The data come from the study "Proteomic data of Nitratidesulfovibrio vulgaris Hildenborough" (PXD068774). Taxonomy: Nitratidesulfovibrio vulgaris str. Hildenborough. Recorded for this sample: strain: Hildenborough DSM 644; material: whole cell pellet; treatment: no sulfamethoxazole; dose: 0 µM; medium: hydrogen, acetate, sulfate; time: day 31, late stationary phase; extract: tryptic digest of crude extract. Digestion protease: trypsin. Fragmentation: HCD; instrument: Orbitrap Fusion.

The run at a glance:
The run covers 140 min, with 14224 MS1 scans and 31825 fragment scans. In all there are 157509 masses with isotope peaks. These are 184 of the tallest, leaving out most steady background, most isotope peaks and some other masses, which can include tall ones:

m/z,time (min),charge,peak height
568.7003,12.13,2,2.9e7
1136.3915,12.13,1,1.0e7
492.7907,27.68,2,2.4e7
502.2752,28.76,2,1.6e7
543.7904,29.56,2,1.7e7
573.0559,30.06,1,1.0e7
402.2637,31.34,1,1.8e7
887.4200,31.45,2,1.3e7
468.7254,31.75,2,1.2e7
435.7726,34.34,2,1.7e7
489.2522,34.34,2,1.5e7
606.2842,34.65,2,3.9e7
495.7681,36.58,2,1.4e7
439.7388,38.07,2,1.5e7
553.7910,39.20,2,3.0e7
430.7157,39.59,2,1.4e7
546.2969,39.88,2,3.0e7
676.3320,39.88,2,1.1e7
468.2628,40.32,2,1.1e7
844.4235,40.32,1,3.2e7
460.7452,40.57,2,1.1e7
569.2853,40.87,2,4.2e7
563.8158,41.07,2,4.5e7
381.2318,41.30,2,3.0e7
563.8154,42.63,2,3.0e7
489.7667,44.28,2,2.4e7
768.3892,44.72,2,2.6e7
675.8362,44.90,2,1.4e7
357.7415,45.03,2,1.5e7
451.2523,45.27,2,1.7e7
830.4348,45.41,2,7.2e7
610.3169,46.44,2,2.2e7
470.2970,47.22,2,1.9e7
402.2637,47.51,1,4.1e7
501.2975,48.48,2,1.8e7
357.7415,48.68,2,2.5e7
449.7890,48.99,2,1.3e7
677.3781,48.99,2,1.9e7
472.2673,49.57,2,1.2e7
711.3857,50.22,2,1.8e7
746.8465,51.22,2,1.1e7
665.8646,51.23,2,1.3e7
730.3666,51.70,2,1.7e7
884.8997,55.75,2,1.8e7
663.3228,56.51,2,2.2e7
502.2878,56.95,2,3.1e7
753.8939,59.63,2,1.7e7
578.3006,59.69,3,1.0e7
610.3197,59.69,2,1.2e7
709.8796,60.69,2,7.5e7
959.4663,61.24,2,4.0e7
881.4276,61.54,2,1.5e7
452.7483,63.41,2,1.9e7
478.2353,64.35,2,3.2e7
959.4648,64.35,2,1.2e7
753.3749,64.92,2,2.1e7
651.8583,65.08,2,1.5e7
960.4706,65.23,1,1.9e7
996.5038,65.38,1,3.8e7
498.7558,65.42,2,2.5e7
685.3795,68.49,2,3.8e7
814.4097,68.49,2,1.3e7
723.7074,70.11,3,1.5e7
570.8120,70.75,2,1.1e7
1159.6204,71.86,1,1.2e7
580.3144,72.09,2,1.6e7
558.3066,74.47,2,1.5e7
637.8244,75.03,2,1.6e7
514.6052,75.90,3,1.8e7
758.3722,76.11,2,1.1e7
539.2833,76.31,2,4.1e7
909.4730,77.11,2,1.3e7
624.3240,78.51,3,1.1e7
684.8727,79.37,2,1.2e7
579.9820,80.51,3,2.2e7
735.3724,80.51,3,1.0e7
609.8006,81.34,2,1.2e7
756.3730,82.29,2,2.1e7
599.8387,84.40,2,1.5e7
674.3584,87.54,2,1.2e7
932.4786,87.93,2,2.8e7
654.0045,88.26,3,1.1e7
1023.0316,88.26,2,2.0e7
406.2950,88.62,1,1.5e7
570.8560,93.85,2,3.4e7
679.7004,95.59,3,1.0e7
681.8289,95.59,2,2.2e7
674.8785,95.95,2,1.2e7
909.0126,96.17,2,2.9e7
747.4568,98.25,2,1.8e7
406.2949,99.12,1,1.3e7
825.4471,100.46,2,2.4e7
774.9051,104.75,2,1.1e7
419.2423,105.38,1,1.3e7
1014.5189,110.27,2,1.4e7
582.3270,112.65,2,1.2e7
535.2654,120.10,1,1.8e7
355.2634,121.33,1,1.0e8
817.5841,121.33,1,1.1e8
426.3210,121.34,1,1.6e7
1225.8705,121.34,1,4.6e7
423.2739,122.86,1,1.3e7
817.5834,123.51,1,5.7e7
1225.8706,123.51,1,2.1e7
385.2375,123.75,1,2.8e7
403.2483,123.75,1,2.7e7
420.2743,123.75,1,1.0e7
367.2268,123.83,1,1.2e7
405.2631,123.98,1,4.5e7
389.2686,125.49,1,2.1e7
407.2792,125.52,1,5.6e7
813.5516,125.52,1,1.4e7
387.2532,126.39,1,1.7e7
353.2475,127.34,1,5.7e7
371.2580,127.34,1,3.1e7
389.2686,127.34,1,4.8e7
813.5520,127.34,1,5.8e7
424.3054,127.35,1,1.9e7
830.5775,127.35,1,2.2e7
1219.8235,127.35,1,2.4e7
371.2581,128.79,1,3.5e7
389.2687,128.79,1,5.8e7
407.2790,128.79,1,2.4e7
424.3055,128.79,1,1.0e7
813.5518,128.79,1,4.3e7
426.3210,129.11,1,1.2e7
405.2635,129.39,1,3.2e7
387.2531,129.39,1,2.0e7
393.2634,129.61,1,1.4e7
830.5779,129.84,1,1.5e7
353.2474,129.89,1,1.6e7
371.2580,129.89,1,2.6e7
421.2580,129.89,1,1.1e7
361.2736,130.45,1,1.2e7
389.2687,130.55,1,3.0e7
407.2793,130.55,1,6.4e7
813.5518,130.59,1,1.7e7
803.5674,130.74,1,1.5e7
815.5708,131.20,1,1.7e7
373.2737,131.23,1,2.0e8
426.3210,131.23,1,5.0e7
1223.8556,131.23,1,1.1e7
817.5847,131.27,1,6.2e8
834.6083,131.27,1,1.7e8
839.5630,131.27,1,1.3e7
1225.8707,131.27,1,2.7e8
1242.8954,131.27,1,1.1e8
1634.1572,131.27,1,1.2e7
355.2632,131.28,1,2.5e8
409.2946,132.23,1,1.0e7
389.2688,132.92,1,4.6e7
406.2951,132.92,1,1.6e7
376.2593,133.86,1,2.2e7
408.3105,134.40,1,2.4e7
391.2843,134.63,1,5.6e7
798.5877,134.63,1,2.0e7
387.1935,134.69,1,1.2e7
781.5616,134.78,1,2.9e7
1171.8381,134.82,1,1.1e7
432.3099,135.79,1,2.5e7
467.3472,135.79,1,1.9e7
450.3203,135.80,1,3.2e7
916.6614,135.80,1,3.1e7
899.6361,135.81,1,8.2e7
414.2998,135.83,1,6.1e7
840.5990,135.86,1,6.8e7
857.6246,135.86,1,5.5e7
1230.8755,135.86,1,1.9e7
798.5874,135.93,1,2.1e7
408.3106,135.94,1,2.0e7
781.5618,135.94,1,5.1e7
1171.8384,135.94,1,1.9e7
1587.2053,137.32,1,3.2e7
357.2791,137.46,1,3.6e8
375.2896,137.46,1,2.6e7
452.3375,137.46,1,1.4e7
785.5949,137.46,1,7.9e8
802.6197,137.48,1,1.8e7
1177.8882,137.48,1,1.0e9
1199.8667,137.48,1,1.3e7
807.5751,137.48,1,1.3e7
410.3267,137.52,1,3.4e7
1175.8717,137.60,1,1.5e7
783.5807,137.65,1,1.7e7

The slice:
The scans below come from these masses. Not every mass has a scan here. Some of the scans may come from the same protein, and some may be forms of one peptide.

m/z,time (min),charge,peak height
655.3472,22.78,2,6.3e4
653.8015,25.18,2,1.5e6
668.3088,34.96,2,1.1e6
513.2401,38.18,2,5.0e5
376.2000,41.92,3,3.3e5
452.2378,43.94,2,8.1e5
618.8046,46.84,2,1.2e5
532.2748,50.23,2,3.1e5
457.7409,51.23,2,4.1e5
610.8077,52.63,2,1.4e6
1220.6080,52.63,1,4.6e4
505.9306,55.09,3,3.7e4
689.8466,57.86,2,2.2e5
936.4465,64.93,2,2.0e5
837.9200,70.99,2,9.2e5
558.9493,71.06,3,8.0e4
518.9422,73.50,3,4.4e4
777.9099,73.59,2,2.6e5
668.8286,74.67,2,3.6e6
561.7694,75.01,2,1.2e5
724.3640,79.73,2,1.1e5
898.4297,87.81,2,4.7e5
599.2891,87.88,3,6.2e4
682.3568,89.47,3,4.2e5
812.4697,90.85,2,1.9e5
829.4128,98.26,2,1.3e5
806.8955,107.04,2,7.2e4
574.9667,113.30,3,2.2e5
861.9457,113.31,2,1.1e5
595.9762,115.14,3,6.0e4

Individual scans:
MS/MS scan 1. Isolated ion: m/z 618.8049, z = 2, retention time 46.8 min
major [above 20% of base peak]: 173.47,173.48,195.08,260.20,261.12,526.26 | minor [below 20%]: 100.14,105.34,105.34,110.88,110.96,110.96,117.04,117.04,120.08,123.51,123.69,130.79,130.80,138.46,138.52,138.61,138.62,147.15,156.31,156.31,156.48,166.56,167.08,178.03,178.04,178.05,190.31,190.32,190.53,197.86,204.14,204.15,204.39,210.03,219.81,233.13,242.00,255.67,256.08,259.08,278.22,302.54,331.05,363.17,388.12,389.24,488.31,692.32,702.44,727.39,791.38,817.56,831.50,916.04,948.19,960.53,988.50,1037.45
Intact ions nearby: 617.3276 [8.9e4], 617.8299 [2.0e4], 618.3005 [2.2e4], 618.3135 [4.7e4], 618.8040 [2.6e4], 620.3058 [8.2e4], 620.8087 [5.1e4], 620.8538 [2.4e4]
Call: EM[Oxidation]EETLVELK 90%
Labelled peaks: 260.20 y_2, 702.44 y_6, 960.53 y_8, 259.08 b_2-H2O, 388.12 b_3-H2O, 488.31 y_4, 389.24 y_3

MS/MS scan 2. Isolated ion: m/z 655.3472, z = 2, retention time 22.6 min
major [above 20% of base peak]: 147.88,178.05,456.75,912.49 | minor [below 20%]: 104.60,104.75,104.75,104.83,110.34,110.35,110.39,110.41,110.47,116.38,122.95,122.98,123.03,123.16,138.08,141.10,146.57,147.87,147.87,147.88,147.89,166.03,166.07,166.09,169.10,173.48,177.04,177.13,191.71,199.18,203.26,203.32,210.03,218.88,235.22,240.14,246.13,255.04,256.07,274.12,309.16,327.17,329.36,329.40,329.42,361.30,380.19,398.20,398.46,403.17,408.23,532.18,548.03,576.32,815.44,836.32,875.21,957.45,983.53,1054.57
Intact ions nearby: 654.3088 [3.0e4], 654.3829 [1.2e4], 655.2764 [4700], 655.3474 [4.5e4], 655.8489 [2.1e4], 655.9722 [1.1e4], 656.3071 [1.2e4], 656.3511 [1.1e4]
Call: SAPAAPPQSTLGGR 90%
Labelled peaks: 912.49 y_9, 456.75 y_9^2, 240.14 int(APA), 983.53 y_10, 815.44 y_8, 576.32 y_12^2, 169.10 int(AP), 309.16 b_4-H2O, 380.19 b_5-H2O, 408.23 y_8^2, 398.20 b_5, 141.10 int(AP-CO), 1054.57 y_11, 327.17 b_4

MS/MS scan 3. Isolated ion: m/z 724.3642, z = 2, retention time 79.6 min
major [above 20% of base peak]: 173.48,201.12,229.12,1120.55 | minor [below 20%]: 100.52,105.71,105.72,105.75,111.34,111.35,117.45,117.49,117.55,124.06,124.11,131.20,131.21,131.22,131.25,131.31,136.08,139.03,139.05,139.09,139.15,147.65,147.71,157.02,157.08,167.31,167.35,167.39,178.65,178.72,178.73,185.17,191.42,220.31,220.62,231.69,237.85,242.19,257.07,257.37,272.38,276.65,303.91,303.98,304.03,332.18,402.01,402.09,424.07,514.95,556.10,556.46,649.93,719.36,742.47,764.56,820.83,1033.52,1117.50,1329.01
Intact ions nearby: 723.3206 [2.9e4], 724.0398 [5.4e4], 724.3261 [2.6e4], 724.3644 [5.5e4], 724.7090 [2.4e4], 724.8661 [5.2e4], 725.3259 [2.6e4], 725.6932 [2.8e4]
Call: DIVSSNINAMLDR 90%
Labelled peaks: 1120.55 y_10, 201.12 a_2, 229.12 b_2, 1033.52 y_9, 719.36 y_6

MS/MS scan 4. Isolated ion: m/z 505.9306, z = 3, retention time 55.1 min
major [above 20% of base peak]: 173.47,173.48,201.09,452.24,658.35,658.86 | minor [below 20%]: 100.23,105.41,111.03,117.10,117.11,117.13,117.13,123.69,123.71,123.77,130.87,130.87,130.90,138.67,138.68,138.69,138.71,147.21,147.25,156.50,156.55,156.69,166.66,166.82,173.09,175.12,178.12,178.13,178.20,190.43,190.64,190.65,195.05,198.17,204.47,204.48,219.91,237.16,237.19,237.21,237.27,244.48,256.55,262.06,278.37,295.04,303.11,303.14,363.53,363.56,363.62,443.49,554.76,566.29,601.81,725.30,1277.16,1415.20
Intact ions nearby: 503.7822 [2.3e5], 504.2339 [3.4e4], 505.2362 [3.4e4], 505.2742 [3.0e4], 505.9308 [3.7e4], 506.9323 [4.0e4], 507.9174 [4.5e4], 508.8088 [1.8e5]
Call: AELALDSGREDLAR 90%
Labelled peaks: 658.86 y_12^2 M+1, 658.35 y_12^2, 201.09 b_2, 452.24 y_8^2, 173.09 a_2, 601.81 y_11^2, 566.29 y_10^2, 175.12 y_1

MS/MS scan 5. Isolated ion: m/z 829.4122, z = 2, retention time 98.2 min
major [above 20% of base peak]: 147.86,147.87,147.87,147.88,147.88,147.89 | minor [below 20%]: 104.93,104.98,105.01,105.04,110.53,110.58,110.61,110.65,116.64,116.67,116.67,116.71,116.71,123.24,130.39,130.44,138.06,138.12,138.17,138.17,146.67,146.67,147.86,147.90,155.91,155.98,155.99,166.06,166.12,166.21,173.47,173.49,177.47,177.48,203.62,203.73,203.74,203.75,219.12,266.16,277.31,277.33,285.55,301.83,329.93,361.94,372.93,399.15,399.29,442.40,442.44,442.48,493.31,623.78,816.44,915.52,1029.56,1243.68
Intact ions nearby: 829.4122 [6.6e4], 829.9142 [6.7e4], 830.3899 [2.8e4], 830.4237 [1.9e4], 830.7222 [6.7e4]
Call: SDPDTLNVLDNWIR 90%
Labelled peaks: 816.44 y_6, 1029.56 y_8, 915.52 y_7, 1243.68 y_10

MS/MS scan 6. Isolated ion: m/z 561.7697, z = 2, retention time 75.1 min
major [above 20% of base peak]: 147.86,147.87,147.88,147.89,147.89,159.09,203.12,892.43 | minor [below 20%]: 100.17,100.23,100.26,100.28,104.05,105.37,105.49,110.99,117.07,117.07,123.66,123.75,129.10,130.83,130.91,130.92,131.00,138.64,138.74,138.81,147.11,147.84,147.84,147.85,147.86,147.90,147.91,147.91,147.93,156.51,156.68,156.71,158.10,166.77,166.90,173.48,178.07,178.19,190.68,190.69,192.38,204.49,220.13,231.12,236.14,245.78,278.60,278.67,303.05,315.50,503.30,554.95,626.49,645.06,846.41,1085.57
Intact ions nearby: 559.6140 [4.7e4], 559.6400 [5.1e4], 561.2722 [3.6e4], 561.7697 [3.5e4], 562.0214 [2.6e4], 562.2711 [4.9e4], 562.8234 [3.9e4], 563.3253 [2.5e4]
Call: MVEMEGWLK 90%
Labelled peaks: 203.12 a_2, 892.43 y_7, 159.09 immonium W, 104.05 immonium M, 503.30 y_4, 129.10 y_1-H2O, 231.12 b_2, 147.11 y_1

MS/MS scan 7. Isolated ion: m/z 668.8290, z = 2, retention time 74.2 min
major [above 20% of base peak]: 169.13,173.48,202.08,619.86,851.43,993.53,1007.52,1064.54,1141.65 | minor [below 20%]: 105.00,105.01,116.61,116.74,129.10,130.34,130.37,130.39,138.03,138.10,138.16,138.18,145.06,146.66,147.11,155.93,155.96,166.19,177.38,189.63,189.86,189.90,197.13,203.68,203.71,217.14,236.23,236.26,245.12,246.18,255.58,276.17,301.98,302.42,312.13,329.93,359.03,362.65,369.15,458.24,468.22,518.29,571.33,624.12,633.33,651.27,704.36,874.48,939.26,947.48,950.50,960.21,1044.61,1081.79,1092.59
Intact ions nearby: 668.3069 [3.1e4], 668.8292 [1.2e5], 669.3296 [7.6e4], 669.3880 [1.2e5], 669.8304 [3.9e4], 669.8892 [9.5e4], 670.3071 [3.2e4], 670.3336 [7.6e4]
Call: SGGAGGVFADLETR 99%
Labelled peaks: 851.43 y_7, 1064.54 y_10, 202.08 b_3, 1007.52 y_9, 276.17 y_2, 704.36 y_6, 950.50 y_8, 369.15 b_6-H2O, 633.33 y_5, 468.22 b_7-H2O, 518.29 y_4, 312.13 b_5-H2O, 145.06 b_2

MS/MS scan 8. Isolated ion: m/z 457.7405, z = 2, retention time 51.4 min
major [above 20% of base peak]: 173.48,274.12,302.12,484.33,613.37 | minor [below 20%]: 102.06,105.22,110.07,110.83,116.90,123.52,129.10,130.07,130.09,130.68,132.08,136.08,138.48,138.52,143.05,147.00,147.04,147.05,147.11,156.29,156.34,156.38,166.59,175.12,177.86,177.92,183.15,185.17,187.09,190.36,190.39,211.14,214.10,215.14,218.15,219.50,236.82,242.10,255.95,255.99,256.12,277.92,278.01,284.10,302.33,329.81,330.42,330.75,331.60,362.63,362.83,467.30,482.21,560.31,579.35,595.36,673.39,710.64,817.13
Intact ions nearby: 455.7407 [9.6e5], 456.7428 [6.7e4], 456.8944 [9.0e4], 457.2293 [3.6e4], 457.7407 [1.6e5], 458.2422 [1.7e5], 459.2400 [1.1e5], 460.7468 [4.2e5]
Call: DWEPLVR 60%
Labelled peaks: 484.33 y_4, 274.12 a_2, 613.37 y_5, 302.12 b_2, 175.12 y_1, 595.36 y_5-H2O, 284.10 b_2-H2O, 467.30 y_4-NH3, 211.14 int(PL), 102.06 immonium E, 183.15 int(PL-CO)

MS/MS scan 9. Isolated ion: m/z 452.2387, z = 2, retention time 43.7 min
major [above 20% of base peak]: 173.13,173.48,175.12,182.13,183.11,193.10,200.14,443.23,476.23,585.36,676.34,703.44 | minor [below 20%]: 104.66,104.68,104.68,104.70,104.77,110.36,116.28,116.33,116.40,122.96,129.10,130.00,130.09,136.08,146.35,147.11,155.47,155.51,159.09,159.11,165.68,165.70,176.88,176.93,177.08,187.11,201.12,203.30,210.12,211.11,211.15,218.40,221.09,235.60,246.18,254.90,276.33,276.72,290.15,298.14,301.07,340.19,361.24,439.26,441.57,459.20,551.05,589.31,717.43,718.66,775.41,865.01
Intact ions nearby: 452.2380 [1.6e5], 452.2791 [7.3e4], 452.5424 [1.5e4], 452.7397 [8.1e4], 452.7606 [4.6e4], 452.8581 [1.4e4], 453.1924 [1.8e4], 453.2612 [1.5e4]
Call: QVSLWDR 99%
Labelled peaks: 676.34 y_5, 476.23 y_3, 175.12 y_1, 200.14 a_2, 443.23 parent-H2O^2, 589.31 y_4, 210.12 b_2-H2O, 775.41 y_6, 159.09 immonium W, 290.15 y_2, 211.11 b_2-NH3, 298.14 b_3-NH3, 459.20 y_3-NH3

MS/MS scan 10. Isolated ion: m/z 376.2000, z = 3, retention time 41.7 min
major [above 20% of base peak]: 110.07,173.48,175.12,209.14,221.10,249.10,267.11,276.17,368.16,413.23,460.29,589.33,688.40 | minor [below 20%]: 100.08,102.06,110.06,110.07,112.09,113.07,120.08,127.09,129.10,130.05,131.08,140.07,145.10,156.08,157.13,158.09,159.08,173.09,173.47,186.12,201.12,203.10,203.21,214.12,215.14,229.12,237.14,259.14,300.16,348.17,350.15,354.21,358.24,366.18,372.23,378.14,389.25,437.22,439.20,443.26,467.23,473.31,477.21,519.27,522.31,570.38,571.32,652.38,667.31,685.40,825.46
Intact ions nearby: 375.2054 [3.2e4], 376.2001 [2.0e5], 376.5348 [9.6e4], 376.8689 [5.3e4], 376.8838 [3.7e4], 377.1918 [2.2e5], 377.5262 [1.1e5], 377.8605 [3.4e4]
Call: ATEHVEALTR 99%
Labelled peaks: 688.40 y_6, 589.33 y_5, 110.07 immonium H, 460.29 y_4, 249.10 int(EH-H2O), 413.23 y_7^2, 175.12 y_1, 209.14 int(HV-CO), 267.11 int(EH), 368.16 int(TEH), 276.17 y_2, 825.46 y_7, 259.14 y_2-NH3, 237.14 int(HV), 389.25 y_3, 366.18 int(EHV), 571.32 y_5-H2O, 348.17 int(EHV-H2O), 145.10 a_2, 300.16 int(VEA), 350.15 int(TEH-H2O), 102.06 immonium E, 158.09 y_1-NH3, 372.23 y_3-NH3, 201.12 int(VE-CO), 173.09 b_2, 229.12 int(VE), 667.31 b_6, 439.20 b_4, 437.22 int(HVEA), 443.26 y_4-NH3, 112.09 immonium R-NH3, 467.23 int(TEHV), 215.14 int(LT), 186.12 y_3-H2O^2, 519.27 y_9-H2O^2

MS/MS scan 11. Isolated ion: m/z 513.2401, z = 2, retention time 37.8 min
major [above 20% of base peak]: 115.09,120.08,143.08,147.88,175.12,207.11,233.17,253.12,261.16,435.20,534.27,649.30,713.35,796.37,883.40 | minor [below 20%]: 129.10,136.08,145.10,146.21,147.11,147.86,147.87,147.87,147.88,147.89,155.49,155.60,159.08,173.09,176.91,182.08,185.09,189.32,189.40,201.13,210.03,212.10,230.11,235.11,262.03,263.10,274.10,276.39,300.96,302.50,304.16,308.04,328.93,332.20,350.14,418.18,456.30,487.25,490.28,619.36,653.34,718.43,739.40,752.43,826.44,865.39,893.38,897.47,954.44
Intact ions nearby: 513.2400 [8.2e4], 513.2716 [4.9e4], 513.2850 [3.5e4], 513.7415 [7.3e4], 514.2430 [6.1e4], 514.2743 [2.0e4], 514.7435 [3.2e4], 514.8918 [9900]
Call: AASFDVMER 99%
Labelled peaks: 883.40 y_7, 649.30 y_5, 534.27 y_4, 115.09 a_2, 207.11 int(SF-CO), 796.37 y_6, 143.08 b_2, 435.20 y_3, 175.12 y_1, 120.08 immonium F, 350.14 int(SFD), 230.11 b_3, 235.11 int(SF), 954.44 y_8, 212.10 b_3-H2O, 418.18 y_3-NH3, 159.08 int(AS), 304.16 y_2, 865.39 y_7-H2O, 263.10 int(FD)

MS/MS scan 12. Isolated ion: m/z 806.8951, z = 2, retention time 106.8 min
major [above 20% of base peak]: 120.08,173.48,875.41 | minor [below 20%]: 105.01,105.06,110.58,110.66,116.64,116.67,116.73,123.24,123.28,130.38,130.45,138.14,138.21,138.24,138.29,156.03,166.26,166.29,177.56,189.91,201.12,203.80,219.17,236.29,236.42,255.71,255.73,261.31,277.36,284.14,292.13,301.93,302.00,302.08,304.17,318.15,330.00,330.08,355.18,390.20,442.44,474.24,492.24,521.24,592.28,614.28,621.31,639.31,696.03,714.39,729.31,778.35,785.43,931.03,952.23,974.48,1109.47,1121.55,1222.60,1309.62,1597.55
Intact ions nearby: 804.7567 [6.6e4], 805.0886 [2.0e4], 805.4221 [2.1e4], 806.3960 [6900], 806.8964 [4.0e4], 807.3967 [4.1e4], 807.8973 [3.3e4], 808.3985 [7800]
Call: VGFSTFVPWAMQDK 99%
Labelled peaks: 875.41 y_7, 120.08 immonium F, 1121.55 y_9, 974.48 y_8, 729.31 int(PWAMQD), 1222.60 y_10, 521.24 y_4, 592.28 y_5, 621.31 b_6-H2O, 355.18 int(PWA), 304.17 b_3, 1309.62 y_11, 292.13 int(GFS), 390.20 y_3, 284.14 int(PW), 778.35 y_6, 474.24 b_5-H2O, 639.31 b_6, 614.28 int(PWAMQ)

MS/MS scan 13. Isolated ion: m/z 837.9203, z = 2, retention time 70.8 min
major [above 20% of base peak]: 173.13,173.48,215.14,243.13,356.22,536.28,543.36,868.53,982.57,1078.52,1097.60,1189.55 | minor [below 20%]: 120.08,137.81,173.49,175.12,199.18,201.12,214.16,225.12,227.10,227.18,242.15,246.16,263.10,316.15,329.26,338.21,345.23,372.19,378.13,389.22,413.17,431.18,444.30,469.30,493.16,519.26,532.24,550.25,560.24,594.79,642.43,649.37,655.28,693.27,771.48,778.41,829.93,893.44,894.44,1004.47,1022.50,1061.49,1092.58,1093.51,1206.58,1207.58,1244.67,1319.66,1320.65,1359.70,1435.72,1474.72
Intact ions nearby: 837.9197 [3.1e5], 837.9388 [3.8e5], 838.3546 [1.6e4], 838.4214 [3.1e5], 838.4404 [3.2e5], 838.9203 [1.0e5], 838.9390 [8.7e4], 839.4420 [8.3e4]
Call: SLDDFDNPEVVVVAR 99%
Labelled peaks: 868.53 y_8, 173.13 a_2, 1097.60 y_10, 982.57 y_9, 543.36 y_5, 444.30 y_4, 201.12 b_2, 120.08 immonium F, 1244.67 y_11, 316.15 b_3, 771.48 y_7, 642.43 y_6, 345.23 y_3, 431.18 b_4, 493.16 int(DDFD), 1474.72 y_13, 1359.70 y_12, 246.16 y_2, 175.12 y_1, 378.13 int(DDF), 263.10 int(DF), 693.27 b_6, 560.24 b_5-H2O, 413.17 b_4-H2O, 227.10 int(PE)

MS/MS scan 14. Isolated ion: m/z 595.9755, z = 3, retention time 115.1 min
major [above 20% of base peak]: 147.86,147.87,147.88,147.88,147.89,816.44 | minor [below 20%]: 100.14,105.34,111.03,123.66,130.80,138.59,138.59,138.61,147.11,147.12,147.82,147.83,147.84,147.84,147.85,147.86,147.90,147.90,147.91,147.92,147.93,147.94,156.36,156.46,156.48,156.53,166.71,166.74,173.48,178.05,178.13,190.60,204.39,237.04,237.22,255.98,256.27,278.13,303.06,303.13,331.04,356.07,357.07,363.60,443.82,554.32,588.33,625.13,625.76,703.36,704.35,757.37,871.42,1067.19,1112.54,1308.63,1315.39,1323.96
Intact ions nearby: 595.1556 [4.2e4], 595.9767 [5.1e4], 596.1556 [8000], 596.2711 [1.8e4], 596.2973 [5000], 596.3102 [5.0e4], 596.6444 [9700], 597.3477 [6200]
Call: KSDPDTLNVLDNWIR 90%
Labelled peaks: 816.44 y_6, 703.36 y_5, 588.33 y_4, 757.37 b_7, 871.42 b_8

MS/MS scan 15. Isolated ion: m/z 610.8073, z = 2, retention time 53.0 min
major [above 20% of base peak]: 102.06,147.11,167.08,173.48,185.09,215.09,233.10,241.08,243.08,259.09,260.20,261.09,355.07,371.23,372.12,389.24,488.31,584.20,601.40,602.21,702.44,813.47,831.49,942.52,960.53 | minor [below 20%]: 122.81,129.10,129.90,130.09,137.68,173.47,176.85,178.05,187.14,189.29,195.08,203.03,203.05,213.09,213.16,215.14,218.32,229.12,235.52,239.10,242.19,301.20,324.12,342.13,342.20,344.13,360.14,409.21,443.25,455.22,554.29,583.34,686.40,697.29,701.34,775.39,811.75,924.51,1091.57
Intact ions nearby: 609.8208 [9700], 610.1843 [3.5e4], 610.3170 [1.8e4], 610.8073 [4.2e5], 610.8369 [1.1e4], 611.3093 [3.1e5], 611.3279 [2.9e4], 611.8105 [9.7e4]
Compared with scan 1, the neutral mass is about 16.00 Da lighter. The peaks in common include that scan's y_2, y_3, y_4, y_6 and y_8.
Call: EMEETLVELK 99%
Labelled peaks: 960.53 y_8, 702.44 y_6, 831.49 y_7, 233.10 a_2, 371.23 y_3-H2O, 260.20 y_2, 389.24 y_3, 488.31 y_4, 102.06 a_1, 601.40 y_5, 147.11 y_1, 243.08 b_2-H2O, 261.09 b_2, 259.09 int(EE), 372.12 b_3-H2O, 602.21 b_5-H2O, 942.52 y_8-H2O, 813.47 y_7-H2O, 241.08 int(EE-H2O), 130.09 y_1-NH3, 443.25 int(ETLV), 129.10 y_1-H2O, 342.13 int(EET-H2O), 342.20 int(LVE), 229.12 int(VE), 215.14 int(TL), 242.19 y_2-H2O, 1091.57 y_9, 213.16 int(LV), 360.14 int(EET), 187.14 int(TL-CO), 301.20 y_5^2

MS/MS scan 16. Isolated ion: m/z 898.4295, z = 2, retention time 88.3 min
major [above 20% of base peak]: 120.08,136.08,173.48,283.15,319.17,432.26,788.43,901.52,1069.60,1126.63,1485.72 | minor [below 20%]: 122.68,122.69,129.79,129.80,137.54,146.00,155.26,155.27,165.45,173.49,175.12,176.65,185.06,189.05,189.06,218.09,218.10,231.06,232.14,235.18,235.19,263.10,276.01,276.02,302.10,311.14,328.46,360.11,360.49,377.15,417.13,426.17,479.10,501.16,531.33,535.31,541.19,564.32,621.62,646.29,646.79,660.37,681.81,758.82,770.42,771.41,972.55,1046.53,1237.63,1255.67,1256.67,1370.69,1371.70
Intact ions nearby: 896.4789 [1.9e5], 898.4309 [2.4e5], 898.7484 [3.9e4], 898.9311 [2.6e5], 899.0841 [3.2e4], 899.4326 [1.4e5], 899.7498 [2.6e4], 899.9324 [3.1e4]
Call: YFDDEGPAIQEVLSGR 99%
Labelled peaks: 1126.63 y_11, 1069.60 y_10, 283.15 a_2, 788.43 y_7, 136.08 immonium Y, 319.17 y_3, 432.26 y_4, 120.08 immonium F, 901.52 y_8, 1485.72 y_14, 660.37 y_6, 311.14 b_2, 531.33 y_5, 1256.67 y_12 M+1, 232.14 y_2, 231.06 int(DD), 1255.67 y_12, 972.55 y_9, 360.11 int(DDE), 1371.70 y_13 M+1, 770.42 y_7-H2O, 541.19 b_4, 1370.69 y_13, 426.17 b_3, 175.12 y_1, 302.10 int(DEG), 535.31 y_10^2, 417.13 int(DDEG), 263.10 int(FD)

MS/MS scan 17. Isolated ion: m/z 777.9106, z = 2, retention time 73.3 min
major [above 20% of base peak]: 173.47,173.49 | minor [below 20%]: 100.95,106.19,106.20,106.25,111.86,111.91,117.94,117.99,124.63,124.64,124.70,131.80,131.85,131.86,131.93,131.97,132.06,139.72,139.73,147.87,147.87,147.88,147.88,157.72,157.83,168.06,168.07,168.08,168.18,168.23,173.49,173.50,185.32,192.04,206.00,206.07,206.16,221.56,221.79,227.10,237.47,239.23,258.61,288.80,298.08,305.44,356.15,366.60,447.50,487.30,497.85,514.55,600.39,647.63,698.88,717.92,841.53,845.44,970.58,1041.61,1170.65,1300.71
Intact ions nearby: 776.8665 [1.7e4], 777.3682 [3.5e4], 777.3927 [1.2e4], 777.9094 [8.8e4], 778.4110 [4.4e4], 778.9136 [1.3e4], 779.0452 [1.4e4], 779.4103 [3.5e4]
Call: GTPEEAEQLLALGAR 90%
Labelled peaks: 970.58 y_9, 841.53 y_8, 1041.61 y_10, 1170.65 y_11, 487.30 y_5, 600.39 y_6, 698.88 y_13^2

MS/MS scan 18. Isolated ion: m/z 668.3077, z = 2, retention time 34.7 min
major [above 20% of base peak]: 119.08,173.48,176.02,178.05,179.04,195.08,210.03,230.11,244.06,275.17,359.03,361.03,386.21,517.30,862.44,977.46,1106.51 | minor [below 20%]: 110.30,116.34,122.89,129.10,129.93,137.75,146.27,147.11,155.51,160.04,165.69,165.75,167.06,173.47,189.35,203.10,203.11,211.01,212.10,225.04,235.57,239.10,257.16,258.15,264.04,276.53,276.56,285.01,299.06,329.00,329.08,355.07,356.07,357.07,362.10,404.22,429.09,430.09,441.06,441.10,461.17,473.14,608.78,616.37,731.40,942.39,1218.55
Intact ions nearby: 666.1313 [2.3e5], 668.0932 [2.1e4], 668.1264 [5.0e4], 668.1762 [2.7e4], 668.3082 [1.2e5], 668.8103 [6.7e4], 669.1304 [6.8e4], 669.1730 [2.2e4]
Call: TQEDMDVLEQK 99%
Labelled peaks: 230.11 b_2, 1106.51 y_9, 517.30 y_4, 977.46 y_8, 386.21 y_3-H2O, 275.17 y_2, 862.44 y_7, 616.37 y_5, 258.15 y_2-NH3, 731.40 y_6, 147.11 y_1, 212.10 b_2-H2O, 608.78 y_10-H2O^2, 404.22 y_3, 257.16 y_2-H2O, 129.10 y_1-H2O, 461.17 int(DMDV), 362.10 int(DMD)

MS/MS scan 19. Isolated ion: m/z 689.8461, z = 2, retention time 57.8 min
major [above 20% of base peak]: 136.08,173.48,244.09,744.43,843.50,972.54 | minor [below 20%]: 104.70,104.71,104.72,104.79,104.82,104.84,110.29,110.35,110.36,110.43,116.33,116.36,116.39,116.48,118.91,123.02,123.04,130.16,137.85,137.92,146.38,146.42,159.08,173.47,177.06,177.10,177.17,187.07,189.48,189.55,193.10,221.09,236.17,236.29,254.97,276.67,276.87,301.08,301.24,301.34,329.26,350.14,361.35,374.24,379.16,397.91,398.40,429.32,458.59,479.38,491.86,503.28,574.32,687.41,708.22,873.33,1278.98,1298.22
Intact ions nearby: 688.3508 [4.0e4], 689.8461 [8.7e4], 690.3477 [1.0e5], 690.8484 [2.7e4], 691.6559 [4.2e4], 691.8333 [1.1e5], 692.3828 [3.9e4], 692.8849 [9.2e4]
Call: DAGYEVGLAENLK 99%
Labelled peaks: 744.43 y_7, 136.08 immonium Y, 843.50 y_8, 244.09 b_3, 972.54 y_9, 187.07 b_2, 374.24 y_3, 350.14 int(GYE), 574.32 y_5, 687.41 y_6, 159.08 a_2, 503.28 y_4

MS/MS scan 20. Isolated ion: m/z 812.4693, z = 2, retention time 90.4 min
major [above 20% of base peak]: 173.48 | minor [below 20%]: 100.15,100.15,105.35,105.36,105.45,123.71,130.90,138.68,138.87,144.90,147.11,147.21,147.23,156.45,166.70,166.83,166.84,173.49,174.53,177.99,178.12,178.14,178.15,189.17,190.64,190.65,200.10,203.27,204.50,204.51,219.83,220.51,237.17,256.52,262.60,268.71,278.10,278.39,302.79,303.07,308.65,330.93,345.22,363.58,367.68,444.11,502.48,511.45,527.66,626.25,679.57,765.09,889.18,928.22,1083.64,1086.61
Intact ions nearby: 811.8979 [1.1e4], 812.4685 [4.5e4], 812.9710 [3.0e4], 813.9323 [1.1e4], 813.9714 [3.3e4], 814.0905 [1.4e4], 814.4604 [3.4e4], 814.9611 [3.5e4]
Call: LAQDLGLNLELVPTK 35%
Labelled peaks: 345.22 y_3, 1083.64 y_10, 147.11 y_1

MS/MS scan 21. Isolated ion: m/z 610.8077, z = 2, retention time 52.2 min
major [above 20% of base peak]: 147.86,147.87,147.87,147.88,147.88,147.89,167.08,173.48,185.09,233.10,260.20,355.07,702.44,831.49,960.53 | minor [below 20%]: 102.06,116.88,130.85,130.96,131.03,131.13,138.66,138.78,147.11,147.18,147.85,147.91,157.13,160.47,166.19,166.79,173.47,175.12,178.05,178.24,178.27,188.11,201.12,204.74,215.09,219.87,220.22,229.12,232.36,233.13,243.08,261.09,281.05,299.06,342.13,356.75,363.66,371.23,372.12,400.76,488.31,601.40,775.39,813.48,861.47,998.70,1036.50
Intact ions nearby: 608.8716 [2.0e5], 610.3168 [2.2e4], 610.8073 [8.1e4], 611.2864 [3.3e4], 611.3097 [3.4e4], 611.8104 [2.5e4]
The same precursor as scan 15. Shared peaks include that scan's b_2, y_1, y_2, y_4, y_5, y_6, y_7 and y_8.
Call: EMEETLVELK 99%
Labelled peaks: 960.53 y_8, 233.10 a_2, 702.44 y_6, 831.49 y_7, 260.20 y_2, 488.31 y_4, 601.40 y_5, 147.11 y_1, 261.09 b_2, 243.08 b_2-H2O, 813.48 y_7-H2O, 102.06 a_1, 371.23 y_3-H2O, 372.12 b_3-H2O

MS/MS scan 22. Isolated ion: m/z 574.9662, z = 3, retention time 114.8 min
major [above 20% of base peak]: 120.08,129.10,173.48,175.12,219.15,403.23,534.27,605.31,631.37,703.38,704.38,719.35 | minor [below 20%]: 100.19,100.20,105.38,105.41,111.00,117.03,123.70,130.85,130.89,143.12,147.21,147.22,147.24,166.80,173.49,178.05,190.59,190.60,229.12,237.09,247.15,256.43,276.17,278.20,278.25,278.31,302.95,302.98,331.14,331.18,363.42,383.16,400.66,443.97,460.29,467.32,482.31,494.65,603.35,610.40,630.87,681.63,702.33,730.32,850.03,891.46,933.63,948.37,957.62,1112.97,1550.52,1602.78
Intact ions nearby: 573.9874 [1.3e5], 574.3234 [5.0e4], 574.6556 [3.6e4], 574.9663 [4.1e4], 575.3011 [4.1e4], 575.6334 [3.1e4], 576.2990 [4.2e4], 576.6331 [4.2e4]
Call: FKDIVSSNINAMLDR 99%
Labelled peaks: 719.35 y_6, 120.08 immonium F, 605.31 y_5, 534.27 y_4, 403.23 y_3, 175.12 y_1, 702.33 y_6-NH3, 603.35 b_5, 891.46 b_8, 276.17 b_2

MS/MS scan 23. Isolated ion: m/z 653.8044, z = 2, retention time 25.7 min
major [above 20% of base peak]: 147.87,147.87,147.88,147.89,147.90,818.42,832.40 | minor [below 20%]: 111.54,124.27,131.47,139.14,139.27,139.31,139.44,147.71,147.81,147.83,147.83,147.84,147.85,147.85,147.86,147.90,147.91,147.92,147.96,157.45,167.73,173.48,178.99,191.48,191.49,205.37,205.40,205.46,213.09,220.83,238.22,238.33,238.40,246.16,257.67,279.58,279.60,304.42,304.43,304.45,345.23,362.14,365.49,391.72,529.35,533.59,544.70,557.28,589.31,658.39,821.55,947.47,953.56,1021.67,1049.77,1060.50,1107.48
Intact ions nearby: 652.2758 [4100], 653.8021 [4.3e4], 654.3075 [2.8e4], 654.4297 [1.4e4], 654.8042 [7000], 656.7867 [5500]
Call: ETEEC[Carbamidomethyl]EALVAR 80%
Labelled peaks: 818.42 y_7, 529.35 y_5, 947.47 y_8, 658.39 y_6, 345.23 y_3, 213.09 b_2-H2O, 246.16 y_2

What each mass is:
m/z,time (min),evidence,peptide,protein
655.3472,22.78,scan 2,SAPAAPPQSTLGGR,Transcriptional regulatory protein (Q72D66)
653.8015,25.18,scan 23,ETEEC[Carbamidomethyl]EALVAR (uncertain),"pspA, if the peptide is right"
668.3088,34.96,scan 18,TQEDMDVLEQK,pspA
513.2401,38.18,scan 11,AASFDVMER,pspA
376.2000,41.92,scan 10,ATEHVEALTR,pspA
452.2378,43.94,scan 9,QVSLWDR,pspA
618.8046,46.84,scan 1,EM[Oxidation]EETLVELK,pspA
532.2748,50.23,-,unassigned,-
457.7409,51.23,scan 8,DWEPLVR (uncertain),"Amino acid ABC transporter, periplasmic amino acid-binding protein (Q72EA3), if the peptide is right"
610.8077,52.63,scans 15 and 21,EMEETLVELK,pspA
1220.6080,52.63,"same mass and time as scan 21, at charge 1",EMEETLVELK,pspA
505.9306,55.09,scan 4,AELALDSGREDLAR,pspA
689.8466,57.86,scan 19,DAGYEVGLAENLK,Transcriptional regulatory protein (Q72D66)
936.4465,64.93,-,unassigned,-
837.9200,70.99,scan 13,SLDDFDNPEVVVVAR,"Amino acid ABC transporter, periplasmic amino acid-binding protein (Q72EA3)"
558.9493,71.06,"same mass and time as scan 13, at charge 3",SLDDFDNPEVVVVAR,"Amino acid ABC transporter, periplasmic amino acid-binding protein (Q72EA3)"
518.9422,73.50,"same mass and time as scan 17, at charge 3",GTPEEAEQLLALGAR,Transcriptional regulatory protein (Q72D66)
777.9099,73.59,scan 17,GTPEEAEQLLALGAR,Transcriptional regulatory protein (Q72D66)
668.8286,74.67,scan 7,SGGAGGVFADLETR,pspA
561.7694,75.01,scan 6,MVEMEGWLK,"Amino acid ABC transporter, periplasmic amino acid-binding protein (Q72EA3)"
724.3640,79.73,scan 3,DIVSSNINAMLDR,pspA
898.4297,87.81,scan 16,YFDDEGPAIQEVLSGR,"Amino acid ABC transporter, periplasmic amino acid-binding protein (Q72EA3)"
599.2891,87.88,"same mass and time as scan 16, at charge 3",YFDDEGPAIQEVLSGR,"Amino acid ABC transporter, periplasmic amino acid-binding protein (Q72EA3)"
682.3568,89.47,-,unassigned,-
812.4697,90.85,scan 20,LAQDLGLNLELVPTK (only a guess),"Amino acid ABC transporter, periplasmic amino acid-binding protein (Q72EA3), if the peptide is right"
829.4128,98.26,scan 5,SDPDTLNVLDNWIR,"Amino acid ABC transporter, periplasmic amino acid-binding protein (Q72EA3)"
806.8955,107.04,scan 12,VGFSTFVPWAMQDK,"Amino acid ABC transporter, periplasmic amino acid-binding protein (Q72EA3)"
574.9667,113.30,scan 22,FKDIVSSNINAMLDR,pspA
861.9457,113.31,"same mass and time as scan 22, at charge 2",FKDIVSSNINAMLDR,pspA
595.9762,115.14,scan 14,KSDPDTLNVLDNWIR,"Amino acid ABC transporter, periplasmic amino acid-binding protein (Q72EA3)"

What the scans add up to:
- Scans 1, 3, 4, 7, 9, 10, 11, 15, 18, 21 and 22: 9 peptides of Phage shock protein A (pspA, Q726W8). These scans cover residues 7-21, 35-44, 67-73, 75-88, 97-106, 118-128, 159-167 and 190-203 of its 221 residues. Scan 23 may belong here too.
- Scans 2, 17 and 19: 3 peptides of Transcriptional regulatory protein (DVU_1063, Q72D66). These scans cover residues 26-38, 86-100 and 122-135 of its 479 residues.
- Scans 5, 6, 12, 13, 14 and 16: 6 peptides of Amino acid ABC transporter, periplasmic amino acid-binding protein (DVU_0675, Q72EA3). These scans cover residues 46-59, 143-157, 177-192 and 233-256 of its 273 residues. Scans 8 and 20 may belong here too.